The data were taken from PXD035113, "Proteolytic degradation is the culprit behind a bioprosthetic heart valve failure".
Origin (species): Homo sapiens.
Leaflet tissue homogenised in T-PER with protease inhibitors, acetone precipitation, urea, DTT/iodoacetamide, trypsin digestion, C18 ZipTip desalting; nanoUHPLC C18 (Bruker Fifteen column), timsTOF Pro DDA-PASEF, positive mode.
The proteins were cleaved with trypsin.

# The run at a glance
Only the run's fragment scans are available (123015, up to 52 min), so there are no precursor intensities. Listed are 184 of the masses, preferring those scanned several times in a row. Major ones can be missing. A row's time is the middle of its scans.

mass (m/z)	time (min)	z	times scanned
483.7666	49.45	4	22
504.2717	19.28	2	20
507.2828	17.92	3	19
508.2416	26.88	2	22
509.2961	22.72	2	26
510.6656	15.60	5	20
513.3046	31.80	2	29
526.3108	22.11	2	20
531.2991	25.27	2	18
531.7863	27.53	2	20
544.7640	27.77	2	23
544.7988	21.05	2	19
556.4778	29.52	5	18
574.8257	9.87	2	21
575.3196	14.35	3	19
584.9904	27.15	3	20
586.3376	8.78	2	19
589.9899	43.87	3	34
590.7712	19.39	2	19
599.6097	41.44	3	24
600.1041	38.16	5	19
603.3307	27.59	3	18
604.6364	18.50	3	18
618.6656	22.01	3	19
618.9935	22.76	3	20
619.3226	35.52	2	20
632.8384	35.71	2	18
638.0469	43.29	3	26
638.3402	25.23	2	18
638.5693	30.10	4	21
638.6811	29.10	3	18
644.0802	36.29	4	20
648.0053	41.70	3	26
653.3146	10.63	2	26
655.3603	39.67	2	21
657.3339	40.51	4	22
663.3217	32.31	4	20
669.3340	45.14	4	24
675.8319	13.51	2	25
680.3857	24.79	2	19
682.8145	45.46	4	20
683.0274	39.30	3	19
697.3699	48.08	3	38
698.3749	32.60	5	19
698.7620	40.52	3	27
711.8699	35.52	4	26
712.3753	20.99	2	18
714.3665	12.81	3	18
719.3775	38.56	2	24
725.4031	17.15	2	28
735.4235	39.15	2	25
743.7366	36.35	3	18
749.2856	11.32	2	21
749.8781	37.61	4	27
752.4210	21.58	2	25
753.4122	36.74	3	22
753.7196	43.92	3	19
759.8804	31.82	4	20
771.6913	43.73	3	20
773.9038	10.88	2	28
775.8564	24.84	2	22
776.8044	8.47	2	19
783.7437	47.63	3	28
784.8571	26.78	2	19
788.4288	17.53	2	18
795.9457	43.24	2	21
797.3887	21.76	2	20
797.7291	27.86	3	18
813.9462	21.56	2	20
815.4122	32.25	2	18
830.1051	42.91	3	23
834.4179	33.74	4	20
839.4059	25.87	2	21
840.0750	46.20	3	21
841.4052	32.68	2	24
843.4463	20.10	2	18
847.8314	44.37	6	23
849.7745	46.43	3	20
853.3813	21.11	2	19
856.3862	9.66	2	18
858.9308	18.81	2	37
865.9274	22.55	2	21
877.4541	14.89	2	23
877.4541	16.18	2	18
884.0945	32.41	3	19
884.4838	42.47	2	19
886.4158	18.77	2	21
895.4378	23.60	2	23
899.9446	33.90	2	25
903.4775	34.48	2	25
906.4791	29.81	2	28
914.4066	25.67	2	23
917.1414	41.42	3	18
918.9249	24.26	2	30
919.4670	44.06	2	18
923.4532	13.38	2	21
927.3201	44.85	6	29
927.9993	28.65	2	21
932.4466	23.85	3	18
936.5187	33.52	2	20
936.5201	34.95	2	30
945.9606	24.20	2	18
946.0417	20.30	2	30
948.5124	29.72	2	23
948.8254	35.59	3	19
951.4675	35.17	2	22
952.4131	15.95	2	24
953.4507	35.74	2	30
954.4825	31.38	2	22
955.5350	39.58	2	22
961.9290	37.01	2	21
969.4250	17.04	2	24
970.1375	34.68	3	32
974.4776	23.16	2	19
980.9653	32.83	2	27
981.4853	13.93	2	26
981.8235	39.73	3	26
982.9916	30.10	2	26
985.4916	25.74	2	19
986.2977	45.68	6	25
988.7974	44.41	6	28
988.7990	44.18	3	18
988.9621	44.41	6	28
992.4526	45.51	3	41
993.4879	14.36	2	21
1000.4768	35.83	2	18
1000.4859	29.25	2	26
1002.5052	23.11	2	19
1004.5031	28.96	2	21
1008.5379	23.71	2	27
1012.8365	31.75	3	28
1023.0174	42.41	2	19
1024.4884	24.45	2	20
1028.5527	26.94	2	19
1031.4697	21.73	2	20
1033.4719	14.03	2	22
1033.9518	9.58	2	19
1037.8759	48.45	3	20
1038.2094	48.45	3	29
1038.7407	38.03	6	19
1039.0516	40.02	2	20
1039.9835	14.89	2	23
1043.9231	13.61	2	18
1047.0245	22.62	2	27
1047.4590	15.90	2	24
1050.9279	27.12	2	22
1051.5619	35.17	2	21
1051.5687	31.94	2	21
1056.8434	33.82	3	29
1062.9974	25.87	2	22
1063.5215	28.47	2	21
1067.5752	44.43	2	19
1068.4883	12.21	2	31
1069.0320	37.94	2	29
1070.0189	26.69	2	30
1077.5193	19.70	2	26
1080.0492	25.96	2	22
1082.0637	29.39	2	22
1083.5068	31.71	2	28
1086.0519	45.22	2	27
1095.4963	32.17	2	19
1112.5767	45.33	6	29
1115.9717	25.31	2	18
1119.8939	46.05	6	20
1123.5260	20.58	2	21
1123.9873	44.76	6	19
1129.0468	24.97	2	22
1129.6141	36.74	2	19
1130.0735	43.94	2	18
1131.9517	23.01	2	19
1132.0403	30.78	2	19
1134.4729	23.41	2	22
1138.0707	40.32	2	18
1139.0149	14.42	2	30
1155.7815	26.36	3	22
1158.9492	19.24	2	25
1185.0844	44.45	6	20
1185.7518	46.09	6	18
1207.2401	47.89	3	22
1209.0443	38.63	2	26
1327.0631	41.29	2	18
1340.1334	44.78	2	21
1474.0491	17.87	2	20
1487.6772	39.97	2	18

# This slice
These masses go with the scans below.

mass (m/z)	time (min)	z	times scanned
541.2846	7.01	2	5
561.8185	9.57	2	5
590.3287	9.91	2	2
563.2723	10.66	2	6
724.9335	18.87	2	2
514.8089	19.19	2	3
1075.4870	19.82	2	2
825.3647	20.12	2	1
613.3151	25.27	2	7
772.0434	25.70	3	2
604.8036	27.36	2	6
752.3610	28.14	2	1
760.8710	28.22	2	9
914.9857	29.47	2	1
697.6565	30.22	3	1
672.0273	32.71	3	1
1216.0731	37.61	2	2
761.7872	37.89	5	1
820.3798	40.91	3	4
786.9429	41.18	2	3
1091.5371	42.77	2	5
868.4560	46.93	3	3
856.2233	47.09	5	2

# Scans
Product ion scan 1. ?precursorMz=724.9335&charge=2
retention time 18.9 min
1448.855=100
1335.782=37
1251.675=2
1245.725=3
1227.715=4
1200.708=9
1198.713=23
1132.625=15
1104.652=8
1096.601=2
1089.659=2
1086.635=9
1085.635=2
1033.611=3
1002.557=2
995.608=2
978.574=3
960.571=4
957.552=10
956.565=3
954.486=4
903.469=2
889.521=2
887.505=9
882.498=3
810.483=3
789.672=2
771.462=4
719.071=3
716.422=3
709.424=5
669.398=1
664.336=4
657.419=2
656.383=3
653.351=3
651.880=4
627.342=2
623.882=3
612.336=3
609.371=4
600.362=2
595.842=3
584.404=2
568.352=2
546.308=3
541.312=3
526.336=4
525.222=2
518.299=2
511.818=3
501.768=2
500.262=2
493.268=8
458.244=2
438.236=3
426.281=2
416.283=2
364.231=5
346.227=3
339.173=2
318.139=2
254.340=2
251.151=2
Labelled peaks: 416.283 -> y4; 657.419 -> y6; 956.565 -> y9; 1085.635 -> y10; 1198.713 -> y11; 1335.782 -> y12; 251.151 -> b2; 364.231 -> b3; 493.268 -> b4; 664.336 -> b6; 1132.625 -> b10; 1245.725 -> b11; 651.880 -> b12²⁺; 346.227 -> b3-H2O; 887.505 -> b8-H2O; 1227.715 -> b11-H2O; 1104.652 -> a10; 716.422 -> p-NH3²⁺; 1448.855 -> p
Possible peptides: {"LHLEGNKLQVLGK": "confident"}

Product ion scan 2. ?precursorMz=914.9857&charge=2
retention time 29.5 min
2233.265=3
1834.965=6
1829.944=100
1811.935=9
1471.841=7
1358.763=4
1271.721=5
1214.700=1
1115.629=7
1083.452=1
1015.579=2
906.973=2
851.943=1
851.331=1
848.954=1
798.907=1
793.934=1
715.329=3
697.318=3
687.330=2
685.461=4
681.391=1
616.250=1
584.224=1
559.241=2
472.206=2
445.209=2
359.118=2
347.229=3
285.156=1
Labelled peaks: 347.229 -> y3; 685.461 -> y6; 1115.629 -> y10; 1214.700 -> y11; 1271.721 -> y12; 1358.763 -> y13; 1471.841 -> y14; 793.934 -> y15²⁺; 848.954 -> y17-H2O²⁺; 697.318 -> b8-NH3
Possible peptides: {"NGADLSGVTEEAPLKLSK": "probable"}

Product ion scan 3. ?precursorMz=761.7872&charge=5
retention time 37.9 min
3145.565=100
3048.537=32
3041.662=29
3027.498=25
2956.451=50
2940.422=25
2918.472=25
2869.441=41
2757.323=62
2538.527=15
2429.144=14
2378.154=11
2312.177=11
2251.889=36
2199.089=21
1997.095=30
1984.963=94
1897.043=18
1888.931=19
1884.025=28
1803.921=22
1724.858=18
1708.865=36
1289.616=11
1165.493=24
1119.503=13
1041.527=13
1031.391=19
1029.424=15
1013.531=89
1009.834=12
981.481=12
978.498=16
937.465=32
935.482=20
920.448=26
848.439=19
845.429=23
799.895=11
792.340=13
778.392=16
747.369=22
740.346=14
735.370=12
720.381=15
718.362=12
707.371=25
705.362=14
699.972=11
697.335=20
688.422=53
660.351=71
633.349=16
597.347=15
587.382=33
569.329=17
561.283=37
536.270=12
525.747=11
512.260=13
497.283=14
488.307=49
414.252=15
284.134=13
Labelled peaks: 488.307 -> y4; 587.382 -> y5; 688.422 -> y6; 848.439 -> y7; 935.482 -> y8; 1724.858 -> y14; 1984.963 -> y16; 2199.089 -> y18; 2312.177 -> y19; 3048.537 -> y25; 3145.565 -> y26; 414.252 -> b3; 561.283 -> b4; 660.351 -> b5; 747.369 -> b12²⁺; 536.270 -> b13³⁺; 2757.323 -> b22; 1289.616 -> y11-NH3; 497.283 -> b4-CH4SO; 845.429 -> b14-H2O²⁺; 1803.921 -> b15-NH3; 2940.422 -> b24-NH3
Possible peptides: {"KWVM(+15.99)VPMMSLHHLTIPYFRDEELSC(+57.02)TVVELK": "confident"}

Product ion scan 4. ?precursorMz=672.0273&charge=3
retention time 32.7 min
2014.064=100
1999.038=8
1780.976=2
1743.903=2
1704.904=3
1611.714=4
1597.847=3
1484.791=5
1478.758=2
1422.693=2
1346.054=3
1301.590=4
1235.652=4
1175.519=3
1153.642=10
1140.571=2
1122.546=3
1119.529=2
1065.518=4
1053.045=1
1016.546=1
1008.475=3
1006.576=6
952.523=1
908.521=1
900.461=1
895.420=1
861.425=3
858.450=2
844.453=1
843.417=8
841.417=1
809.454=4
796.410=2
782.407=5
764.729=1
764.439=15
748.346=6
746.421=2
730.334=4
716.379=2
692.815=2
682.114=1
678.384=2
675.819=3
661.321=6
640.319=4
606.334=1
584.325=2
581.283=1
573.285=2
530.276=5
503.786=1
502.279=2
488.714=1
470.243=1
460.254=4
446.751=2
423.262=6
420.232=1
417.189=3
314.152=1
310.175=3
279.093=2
Labelled peaks: 310.175 -> y2; 423.262 -> y3; 764.439 -> y6; 1006.576 -> y9; 503.786 -> y9²⁺; 1153.642 -> y10; 1484.791 -> y13; 417.189 -> b4; 530.276 -> b5; 661.321 -> b6; 748.346 -> b7; 861.425 -> b8; 1065.518 -> b10; 1122.546 -> b11; 796.410 -> b15²⁺; 1704.904 -> b16; 730.334 -> b7-H2O; 843.417 -> b8-H2O; 844.453 -> b16-NH3²⁺; 502.279 -> a5; 2014.064 -> p
Possible peptides: {"(-18.01)-EPAHLMSLFGGKPMIIYK": "likely"}

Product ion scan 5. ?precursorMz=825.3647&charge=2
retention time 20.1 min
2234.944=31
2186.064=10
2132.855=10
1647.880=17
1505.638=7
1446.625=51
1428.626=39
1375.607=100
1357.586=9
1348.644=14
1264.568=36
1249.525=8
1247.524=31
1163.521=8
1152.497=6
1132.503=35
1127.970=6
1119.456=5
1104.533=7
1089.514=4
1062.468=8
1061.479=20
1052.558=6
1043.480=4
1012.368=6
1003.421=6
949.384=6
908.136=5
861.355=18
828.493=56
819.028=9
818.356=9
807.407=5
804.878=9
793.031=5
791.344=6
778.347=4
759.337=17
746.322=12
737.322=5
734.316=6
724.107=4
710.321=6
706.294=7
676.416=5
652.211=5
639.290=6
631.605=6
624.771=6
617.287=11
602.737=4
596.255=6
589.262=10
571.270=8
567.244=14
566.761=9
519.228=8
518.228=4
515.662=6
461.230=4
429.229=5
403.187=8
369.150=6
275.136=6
Labelled peaks: 275.136 -> y3; 403.187 -> y4; 518.228 -> y5; 589.262 -> y6; 617.287 -> b6; 746.322 -> b7; 861.355 -> b8; 1061.479 -> b10; 1132.503 -> b11; 566.761 -> b11²⁺; 1247.524 -> b12; 1375.607 -> b13; 1446.625 -> b14; 759.337 -> b15²⁺; 1357.586 -> b13-H2O; 1428.626 -> b14-H2O
Possible peptides: {"FFGHGAEDSLADQAAN": "confident"}

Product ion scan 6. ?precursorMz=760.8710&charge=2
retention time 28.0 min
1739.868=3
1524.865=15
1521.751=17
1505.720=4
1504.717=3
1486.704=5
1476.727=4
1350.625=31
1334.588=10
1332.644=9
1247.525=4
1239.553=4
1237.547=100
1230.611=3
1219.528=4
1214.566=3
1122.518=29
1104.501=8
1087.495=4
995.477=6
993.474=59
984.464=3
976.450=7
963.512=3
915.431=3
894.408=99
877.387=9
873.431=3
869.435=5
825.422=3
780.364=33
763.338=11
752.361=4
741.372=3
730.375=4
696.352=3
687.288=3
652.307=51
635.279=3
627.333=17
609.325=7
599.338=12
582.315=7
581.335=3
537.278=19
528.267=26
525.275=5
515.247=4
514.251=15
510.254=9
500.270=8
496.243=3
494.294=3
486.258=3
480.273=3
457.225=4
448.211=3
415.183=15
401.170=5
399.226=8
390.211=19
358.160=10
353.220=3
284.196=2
Labelled peaks: 390.211 -> y3; 537.278 -> y4; 652.307 -> y5; 780.364 -> y6; 894.408 -> y7; 993.474 -> y8; 1122.518 -> y9; 1237.547 -> y10; 1350.625 -> y11; 284.196 -> b3; 399.226 -> b4; 528.267 -> b5; 627.333 -> b6; 741.372 -> b7; 869.435 -> b8; 984.464 -> b9; 635.279 -> y5-NH3; 763.338 -> y6-NH3; 877.387 -> y7-NH3; 976.450 -> y8-NH3; 1104.501 -> y9-H2O; 1219.528 -> y10-H2O; 510.254 -> b5-H2O; 609.325 -> b6-H2O; 1214.566 -> b11-H2O; 500.270 -> a5; 599.338 -> a6; 752.361 -> p-NH3²⁺; 358.160 -> IDE internal
Possible peptides: {"GLIDEVNQDFTNR": "confident"}

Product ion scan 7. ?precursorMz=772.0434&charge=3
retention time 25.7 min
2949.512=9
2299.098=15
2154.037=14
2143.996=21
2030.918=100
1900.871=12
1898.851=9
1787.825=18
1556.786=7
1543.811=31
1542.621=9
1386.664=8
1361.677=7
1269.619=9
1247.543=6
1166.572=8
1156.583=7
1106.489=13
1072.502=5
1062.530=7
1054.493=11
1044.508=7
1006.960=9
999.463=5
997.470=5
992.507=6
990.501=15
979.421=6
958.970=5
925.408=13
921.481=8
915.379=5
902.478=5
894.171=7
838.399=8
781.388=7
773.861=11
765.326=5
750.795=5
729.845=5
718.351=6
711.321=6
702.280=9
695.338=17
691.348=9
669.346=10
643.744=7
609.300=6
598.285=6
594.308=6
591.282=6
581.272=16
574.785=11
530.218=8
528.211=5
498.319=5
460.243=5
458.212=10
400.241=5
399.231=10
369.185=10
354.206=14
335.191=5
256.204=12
Labelled peaks: 581.272 -> y5; 781.388 -> y7; 838.399 -> y8; 1166.572 -> y11; 1787.825 -> y16; 2030.918 -> y18; 2143.996 -> y19; 1072.502 -> y19²⁺; 399.231 -> b3; 695.338 -> b11²⁺; 574.785 -> y11-H2O²⁺; 1898.851 -> y17-NH3; 1006.960 -> y18-H2O²⁺; 729.845 -> b12-H2O²⁺; 256.204 -> a2
Possible peptides: {"(+57.02)-LIDQYGTHYLQSGSLGGEYR": "possible"}

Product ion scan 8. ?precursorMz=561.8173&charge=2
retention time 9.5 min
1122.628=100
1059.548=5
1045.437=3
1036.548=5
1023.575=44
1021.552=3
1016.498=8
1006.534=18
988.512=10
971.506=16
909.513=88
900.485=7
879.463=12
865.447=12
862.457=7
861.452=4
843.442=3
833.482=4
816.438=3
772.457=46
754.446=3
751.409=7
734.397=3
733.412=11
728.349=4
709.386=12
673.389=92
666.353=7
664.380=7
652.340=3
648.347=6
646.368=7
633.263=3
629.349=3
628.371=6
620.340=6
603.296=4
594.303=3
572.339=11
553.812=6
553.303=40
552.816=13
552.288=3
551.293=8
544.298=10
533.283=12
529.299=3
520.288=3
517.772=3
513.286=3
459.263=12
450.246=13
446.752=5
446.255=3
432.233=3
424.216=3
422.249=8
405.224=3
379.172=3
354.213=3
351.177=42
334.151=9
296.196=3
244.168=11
Labelled peaks: 244.168 -> y2; 459.263 -> y4; 572.339 -> y5; 673.389 -> y6; 772.457 -> y7; 909.513 -> y8; 351.177 -> b3; 450.246 -> b4; 551.293 -> b5; 664.380 -> b6; 751.409 -> b7; 879.463 -> b8; 354.213 -> y3-H2O; 754.446 -> y7-H2O; 446.255 -> y8-H2O²⁺; 446.752 -> y8-NH3²⁺; 1006.534 -> y9-NH3; 334.151 -> b3-NH3; 432.233 -> b4-H2O; 533.283 -> b5-H2O; 646.368 -> b6-H2O; 861.452 -> b8-H2O; 422.249 -> a4; 552.816 -> p-H2O²⁺; 553.303 -> p-NH3²⁺; 1122.628 -> p
Possible peptides: {"VNHVTLSQPK": "confident"}

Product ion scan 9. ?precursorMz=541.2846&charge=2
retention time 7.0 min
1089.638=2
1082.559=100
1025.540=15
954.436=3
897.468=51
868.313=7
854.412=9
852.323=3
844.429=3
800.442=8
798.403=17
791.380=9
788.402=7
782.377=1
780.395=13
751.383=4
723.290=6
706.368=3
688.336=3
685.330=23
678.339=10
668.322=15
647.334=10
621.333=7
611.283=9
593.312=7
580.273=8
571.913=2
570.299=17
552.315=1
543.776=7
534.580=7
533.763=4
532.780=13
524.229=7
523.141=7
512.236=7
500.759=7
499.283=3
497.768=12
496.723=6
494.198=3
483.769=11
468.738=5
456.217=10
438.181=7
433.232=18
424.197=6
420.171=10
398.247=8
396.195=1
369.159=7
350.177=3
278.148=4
Labelled peaks: 433.232 -> y4; 570.299 -> y5; 685.330 -> y6; 798.403 -> y7; 897.468 -> y8; 497.768 -> y9²⁺; 780.395 -> y7-H2O; 532.780 -> p-NH3²⁺
Possible peptides: {"SPVIDHQGTK": "confident"}

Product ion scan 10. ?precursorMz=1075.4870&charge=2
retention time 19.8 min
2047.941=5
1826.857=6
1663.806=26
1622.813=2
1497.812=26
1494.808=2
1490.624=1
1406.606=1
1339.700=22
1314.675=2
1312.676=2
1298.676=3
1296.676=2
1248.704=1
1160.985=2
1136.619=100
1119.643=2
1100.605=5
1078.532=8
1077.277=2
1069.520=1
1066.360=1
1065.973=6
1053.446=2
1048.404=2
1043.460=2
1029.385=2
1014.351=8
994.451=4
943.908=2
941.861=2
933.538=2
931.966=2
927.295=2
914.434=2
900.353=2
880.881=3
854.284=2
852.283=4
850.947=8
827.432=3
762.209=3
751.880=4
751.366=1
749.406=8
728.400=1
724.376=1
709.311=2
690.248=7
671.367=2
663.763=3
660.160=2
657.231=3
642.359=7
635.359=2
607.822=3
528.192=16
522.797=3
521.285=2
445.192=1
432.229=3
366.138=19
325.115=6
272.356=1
Labelled peaks: no assignments
Possible peptides: unidentified

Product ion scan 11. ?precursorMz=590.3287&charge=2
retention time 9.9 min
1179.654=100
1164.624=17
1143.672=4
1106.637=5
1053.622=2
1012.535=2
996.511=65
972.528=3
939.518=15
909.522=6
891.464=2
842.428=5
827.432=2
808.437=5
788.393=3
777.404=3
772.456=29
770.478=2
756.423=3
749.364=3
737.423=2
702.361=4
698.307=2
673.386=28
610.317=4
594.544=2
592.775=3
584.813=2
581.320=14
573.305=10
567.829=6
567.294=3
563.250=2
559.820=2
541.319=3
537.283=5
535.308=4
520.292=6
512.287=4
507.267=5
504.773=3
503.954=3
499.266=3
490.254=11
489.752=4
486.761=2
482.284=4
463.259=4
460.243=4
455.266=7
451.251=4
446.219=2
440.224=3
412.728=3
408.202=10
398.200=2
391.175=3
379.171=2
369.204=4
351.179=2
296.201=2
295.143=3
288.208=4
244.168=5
Compared with scan 8, the neutral mass is about 57.02 Da heavier. Shared peaks include that scan's y2, y6, y7 and y8. Moved by the same mass: that scan's b3 to 408.202, b4 to 507.267, b7 to 808.437.
Labelled peaks: 244.168 -> y2; 673.386 -> y6; 772.456 -> y7; 909.522 -> y8; 455.266 -> y8²⁺; 512.287 -> y9²⁺; 408.202 -> b3; 507.267 -> b4; 808.437 -> b7; 391.175 -> b3-NH3; 460.243 -> b8-NH3²⁺; 581.320 -> p-H2O²⁺; 1179.654 -> p; 351.179 -> NHV internal
Possible peptides: {"(+57.02)-VNHVTLSQPK": "probable"}

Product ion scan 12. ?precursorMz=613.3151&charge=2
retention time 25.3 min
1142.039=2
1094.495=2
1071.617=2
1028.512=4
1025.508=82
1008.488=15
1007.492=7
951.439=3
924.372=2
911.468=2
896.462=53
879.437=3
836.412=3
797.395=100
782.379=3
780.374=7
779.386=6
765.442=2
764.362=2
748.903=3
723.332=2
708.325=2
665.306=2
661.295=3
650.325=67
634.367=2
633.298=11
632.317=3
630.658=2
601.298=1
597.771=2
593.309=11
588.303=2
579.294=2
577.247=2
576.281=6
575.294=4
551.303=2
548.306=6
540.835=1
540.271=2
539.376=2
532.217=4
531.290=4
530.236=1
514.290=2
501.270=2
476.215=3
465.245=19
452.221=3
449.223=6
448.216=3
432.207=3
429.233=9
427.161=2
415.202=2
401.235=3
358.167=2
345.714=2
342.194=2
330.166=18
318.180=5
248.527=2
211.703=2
Labelled peaks: 318.180 -> y3; 465.245 -> y4; 593.309 -> y5; 650.325 -> y6; 797.395 -> y7; 896.462 -> y8; 1025.508 -> y9; 330.166 -> b3; 429.233 -> b4; 448.216 -> y4-NH3; 576.281 -> y5-NH3; 633.298 -> y6-NH3; 780.374 -> y7-NH3; 879.437 -> y8-NH3; 1007.492 -> y9-H2O; 1008.488 -> y9-NH3
Possible peptides: {"SIEVFGQFNGK": "confident"}

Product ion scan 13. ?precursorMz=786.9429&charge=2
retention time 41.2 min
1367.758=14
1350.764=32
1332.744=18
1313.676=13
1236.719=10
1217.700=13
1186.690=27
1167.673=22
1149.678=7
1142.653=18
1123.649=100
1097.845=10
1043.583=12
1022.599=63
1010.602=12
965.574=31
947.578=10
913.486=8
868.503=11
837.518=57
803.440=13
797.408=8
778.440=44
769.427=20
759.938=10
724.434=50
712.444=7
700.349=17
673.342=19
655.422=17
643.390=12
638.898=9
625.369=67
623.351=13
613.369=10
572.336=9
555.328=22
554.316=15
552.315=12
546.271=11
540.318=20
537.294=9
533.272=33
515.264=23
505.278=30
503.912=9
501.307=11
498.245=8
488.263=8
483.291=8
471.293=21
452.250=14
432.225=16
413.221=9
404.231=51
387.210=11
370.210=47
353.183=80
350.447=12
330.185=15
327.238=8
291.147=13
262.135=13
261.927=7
Labelled peaks: no assignments
Possible peptides: unidentified

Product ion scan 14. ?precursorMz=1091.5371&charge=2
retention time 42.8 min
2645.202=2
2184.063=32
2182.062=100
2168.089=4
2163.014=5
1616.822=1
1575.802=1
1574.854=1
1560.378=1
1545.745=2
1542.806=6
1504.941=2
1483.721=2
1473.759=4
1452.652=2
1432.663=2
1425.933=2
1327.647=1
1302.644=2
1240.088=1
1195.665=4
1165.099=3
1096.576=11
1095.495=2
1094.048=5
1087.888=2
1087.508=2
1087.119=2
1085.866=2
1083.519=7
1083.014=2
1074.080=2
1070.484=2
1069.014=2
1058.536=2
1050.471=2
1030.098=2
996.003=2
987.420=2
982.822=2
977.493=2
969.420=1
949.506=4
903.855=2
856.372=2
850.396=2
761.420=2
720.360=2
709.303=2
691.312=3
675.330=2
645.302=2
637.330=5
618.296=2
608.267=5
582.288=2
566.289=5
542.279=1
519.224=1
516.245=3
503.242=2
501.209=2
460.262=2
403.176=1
Labelled peaks: 566.289 -> y4; 637.330 -> y5; 949.506 -> y8; 1096.576 -> y9; 1195.665 -> y10; 1473.759 -> y12; 608.267 -> b6; 709.303 -> b7; 856.372 -> b8; 987.420 -> b9; 1432.663 -> b13; 1545.745 -> b14; 519.224 -> b5-H2O; 691.312 -> b7-H2O; 969.420 -> b9-H2O; 1083.014 -> p-NH3²⁺; 2182.062 -> p
Possible peptides: {"YGSTQATFMVFQALAQYQK": "confident"}

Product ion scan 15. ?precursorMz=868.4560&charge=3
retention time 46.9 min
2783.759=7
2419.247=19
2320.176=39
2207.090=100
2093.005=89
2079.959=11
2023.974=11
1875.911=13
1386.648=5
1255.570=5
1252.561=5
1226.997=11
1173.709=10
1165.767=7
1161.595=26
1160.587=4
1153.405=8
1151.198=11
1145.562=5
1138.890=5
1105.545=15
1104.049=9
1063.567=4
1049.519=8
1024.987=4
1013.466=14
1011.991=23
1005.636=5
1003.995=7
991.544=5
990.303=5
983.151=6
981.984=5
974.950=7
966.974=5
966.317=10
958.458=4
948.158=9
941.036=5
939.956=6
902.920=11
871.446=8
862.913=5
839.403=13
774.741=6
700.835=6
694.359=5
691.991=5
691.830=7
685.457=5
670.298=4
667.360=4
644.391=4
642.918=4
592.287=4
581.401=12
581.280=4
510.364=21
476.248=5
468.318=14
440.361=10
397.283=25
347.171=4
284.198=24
Labelled peaks: 700.835 -> y11²⁺; 1875.911 -> y15; 1011.991 -> y16²⁺; 2207.090 -> y18; 1104.049 -> y18²⁺; 2320.176 -> y19; 1160.587 -> y19²⁺; 2419.247 -> y20; 284.198 -> b3; 397.283 -> b4; 510.364 -> b5; 581.401 -> b6; 1255.570 -> y10-NH3; 691.830 -> y11-H2O²⁺; 347.171 -> FAQ internal; 476.248 -> AQYL internal
Possible peptides: {"ALVLIAFAQYLQQC(+57.02)PFEDHVKL": "probable"}

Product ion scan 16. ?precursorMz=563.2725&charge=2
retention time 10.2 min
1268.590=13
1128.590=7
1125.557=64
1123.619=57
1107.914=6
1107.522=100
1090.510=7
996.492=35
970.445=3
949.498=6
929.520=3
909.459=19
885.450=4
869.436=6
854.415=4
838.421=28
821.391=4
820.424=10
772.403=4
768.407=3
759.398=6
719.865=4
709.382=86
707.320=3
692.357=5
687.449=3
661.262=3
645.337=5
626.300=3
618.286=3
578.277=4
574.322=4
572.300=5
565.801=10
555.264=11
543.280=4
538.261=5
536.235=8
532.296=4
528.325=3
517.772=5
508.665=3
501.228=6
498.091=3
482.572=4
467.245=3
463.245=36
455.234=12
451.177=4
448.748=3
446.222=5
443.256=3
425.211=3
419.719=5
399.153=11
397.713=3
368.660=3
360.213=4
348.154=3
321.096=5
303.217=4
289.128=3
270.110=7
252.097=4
Labelled peaks: 303.217 -> y2; 463.245 -> y3; 709.382 -> y5; 838.421 -> y6; 419.719 -> y6²⁺; 909.459 -> y7; 455.234 -> y7²⁺; 996.492 -> y8; 446.222 -> y3-NH3; 692.357 -> y5-NH3; 820.424 -> y6-H2O; 821.391 -> y6-NH3; 270.110 -> b3-H2O; 399.153 -> b4-H2O; 348.154 -> AEF internal
Possible peptides: {"ESAEFVC(+57.02)KR": "confident"}

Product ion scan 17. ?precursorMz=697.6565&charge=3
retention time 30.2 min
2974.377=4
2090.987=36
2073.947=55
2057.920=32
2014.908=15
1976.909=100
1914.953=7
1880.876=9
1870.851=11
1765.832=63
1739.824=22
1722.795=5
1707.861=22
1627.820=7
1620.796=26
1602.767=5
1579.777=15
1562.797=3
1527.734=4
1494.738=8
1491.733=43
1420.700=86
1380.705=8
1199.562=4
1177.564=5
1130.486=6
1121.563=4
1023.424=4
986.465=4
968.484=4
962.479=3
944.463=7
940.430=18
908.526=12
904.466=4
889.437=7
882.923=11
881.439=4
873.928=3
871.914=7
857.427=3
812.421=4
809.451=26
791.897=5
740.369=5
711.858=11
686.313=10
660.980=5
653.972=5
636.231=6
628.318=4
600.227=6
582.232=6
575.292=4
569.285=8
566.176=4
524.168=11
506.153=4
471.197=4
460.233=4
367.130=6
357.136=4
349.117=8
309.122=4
Labelled peaks: 460.233 -> y4; 569.285 -> y9²⁺; 1420.700 -> y11; 1491.733 -> y12; 1620.796 -> y13; 882.923 -> y15²⁺; 940.430 -> y16²⁺; 1976.909 -> y17; 600.227 -> b6; 1602.767 -> y13-H2O; 309.122 -> b3-H2O; 367.130 -> b4-NH3
Possible peptides: {"NPDGSEAPWC(+57.02)FTLRPGMR": "probable"}

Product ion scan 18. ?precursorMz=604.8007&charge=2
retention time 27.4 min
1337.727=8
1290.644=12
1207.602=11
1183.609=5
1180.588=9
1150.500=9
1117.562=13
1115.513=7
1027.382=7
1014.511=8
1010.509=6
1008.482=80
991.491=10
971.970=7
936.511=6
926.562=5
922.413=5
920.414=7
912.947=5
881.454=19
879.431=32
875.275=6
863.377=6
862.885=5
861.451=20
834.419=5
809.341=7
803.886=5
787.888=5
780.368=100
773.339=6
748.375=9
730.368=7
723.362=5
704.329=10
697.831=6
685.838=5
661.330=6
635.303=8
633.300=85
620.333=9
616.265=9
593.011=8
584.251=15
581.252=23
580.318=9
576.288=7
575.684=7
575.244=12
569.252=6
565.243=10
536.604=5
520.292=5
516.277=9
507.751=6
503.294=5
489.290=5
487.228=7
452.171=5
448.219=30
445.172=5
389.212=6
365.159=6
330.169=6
Against scan 12, the neutral mass is about 17.03 Da lighter. The peaks in common include scan 12's b3. Shifted by that mass: scan 12's y4 to 448.219, y6 to 633.300, y7 to 780.368, y8 to 879.431, y9 to 1008.482.
Labelled peaks: 448.219 -> y4; 633.300 -> y6; 780.368 -> y7; 879.431 -> y8; 1008.482 -> y9; 330.169 -> b3; 616.265 -> y6-NH3
Possible peptides: {"SIEVFGQFN(-17.03)GK": "likely"}

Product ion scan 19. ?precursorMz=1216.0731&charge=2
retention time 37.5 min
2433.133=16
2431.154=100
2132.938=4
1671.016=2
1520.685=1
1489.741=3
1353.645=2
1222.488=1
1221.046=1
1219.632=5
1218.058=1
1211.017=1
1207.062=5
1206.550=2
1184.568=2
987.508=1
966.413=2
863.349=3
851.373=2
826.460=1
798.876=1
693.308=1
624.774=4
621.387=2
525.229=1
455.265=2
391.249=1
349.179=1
Labelled peaks: no assignments
Possible peptides: no peptide assigned

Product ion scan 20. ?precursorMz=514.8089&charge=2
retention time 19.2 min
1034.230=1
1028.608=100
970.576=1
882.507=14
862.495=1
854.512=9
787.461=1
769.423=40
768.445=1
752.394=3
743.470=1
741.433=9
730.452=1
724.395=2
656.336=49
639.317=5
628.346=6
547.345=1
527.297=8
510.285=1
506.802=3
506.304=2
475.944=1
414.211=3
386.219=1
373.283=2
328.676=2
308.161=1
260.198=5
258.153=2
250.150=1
Labelled peaks: 260.198 -> y2; 373.283 -> y3; 743.470 -> y7; 414.211 -> b4; 527.297 -> b5; 656.336 -> b6; 328.676 -> b6²⁺; 769.423 -> b7; 882.507 -> b8; 639.317 -> b6-NH3; 752.394 -> b7-NH3; 386.219 -> a4; 628.346 -> a6; 741.433 -> a7; 854.512 -> a8; 1028.608 -> p
Possible peptides: {"RQ(+0.98)GALELIK": "confident"}

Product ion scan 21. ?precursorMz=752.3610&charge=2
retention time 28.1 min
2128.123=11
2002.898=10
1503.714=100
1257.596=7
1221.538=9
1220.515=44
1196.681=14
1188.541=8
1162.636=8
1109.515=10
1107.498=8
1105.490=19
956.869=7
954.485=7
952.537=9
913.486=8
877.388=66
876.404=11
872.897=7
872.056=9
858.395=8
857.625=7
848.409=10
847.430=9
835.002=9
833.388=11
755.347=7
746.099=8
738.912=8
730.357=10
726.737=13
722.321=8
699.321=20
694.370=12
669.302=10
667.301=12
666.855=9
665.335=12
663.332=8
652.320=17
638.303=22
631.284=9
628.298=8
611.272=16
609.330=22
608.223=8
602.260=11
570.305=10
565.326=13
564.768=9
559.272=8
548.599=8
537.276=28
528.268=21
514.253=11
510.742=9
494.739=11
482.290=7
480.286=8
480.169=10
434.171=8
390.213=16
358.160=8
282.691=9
Labelled peaks: 390.213 -> y3; 537.276 -> y4; 877.388 -> y7; 1105.490 -> y9; 1220.515 -> y10; 667.301 -> y11²⁺; 528.268 -> b5; 602.260 -> y10-NH3²⁺; 609.330 -> b6-H2O; 1503.714 -> p; 358.160 -> IDE internal
Possible peptides: {"GLIDEVN(-17.03)QDFTNR": "possible", "GLIDEVNQ(-17.03)DFTNR": "unlikely"}

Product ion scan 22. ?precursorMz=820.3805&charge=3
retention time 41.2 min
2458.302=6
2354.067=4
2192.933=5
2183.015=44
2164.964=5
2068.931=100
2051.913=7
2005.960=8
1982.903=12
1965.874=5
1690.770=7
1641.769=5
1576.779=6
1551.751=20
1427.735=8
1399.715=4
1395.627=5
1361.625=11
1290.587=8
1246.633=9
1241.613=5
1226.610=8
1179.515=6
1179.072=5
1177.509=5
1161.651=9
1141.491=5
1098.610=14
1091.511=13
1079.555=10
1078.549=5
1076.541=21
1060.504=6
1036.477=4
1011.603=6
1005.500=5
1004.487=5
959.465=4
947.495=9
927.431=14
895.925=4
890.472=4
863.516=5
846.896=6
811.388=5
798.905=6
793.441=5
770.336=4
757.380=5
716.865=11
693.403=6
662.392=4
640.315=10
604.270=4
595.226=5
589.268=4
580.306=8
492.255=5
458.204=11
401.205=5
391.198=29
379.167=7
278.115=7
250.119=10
Labelled peaks: 640.315 -> y5; 1177.509 -> y9; 1290.587 -> y10; 1361.625 -> y11; 1690.770 -> y14; 927.431 -> y15²⁺; 2068.931 -> y17; 1091.511 -> y18²⁺; 278.115 -> b2; 391.198 -> b3; 2051.913 -> y17-NH3; 2164.964 -> y18-NH3; 589.268 -> b5-NH3; 250.119 -> a2; 401.205 -> SEIA internal
Possible peptides: {"NYISQYSEIAIQM(+15.99)MMHMQPK": "unlikely", "NYISQYSEIAIQMM(+15.99)MHMQPK": "unlikely", "NYISQYSEIAIQMMM(+15.99)HMQPK": "unlikely"}

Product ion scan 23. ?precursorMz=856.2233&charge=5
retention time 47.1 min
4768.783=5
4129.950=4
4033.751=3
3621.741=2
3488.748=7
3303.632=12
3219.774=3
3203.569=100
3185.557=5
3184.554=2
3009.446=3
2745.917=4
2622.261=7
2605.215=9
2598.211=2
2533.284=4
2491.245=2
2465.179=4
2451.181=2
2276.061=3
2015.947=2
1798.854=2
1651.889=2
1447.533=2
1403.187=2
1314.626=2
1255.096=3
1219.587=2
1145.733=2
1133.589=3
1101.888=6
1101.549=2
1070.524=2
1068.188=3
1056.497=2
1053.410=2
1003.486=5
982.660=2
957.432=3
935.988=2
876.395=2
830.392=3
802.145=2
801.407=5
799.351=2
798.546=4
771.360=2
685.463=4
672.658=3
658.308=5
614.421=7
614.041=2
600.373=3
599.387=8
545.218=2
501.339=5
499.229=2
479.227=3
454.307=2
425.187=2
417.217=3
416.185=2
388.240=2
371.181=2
Labelled peaks: 599.387 -> y5; 2451.181 -> y20; 2598.211 -> y21; 3203.569 -> y26; 1101.549 -> y27³⁺; 3488.748 -> y29; 416.185 -> b5; 545.218 -> b6; 658.308 -> b7; 3185.557 -> y26-H2O; 957.432 -> b10-H2O; 1056.497 -> b11-H2O; 1255.096 -> b23-H2O²⁺; 417.217 -> MSVV internal; 1101.888 -> y27³⁺ 13C
Possible peptides: {"GSAEAELMSVVPVFYVFHYLETGN(+0.98)HWNIFHSDPLIEK": "possible", "GSAEAELMSVVPVFYVFHYLETGNHWN(+0.98)IFHSDPLIEK": "unlikely"}

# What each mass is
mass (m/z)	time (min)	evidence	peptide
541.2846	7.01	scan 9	SPVIDHQGTK
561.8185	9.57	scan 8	VNHVTLSQPK
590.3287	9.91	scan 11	(+57.02)-VNHVTLSQPK
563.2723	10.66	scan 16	ESAEFVC(+57.02)KR
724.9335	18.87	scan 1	LHLEGNKLQVLGK
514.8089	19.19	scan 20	RQ(+0.98)GALELIK
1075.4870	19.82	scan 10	no label
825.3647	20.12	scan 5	FFGHGAEDSLADQAAN
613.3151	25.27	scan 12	SIEVFGQFNGK
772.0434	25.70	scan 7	(+57.02)-LIDQYGTHYLQSGSLGGEYR (only a guess)
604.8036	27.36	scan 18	SIEVFGQFN(-17.03)GK (uncertain)
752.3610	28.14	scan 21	GLIDEVN(-17.03)QDFTNR (only a guess)
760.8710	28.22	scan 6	GLIDEVNQDFTNR
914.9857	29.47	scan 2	NGADLSGVTEEAPLKLSK
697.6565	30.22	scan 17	NPDGSEAPWC(+57.02)FTLRPGMR
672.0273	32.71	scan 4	(-18.01)-EPAHLMSLFGGKPMIIYK (uncertain)
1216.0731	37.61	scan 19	no label
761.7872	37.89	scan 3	KWVM(+15.99)VPMMSLHHLTIPYFRDEELSC(+57.02)TVVELK
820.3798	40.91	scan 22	NYISQYSEIAIQM(+15.99)MMHMQPK (site uncertain)
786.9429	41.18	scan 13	no label
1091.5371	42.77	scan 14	YGSTQATFMVFQALAQYQK
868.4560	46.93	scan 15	ALVLIAFAQYLQQC(+57.02)PFEDHVKL
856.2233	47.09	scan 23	GSAEAELMSVVPVFYVFHYLETGN(+0.98)HWNIFHSDPLIEK (only a guess)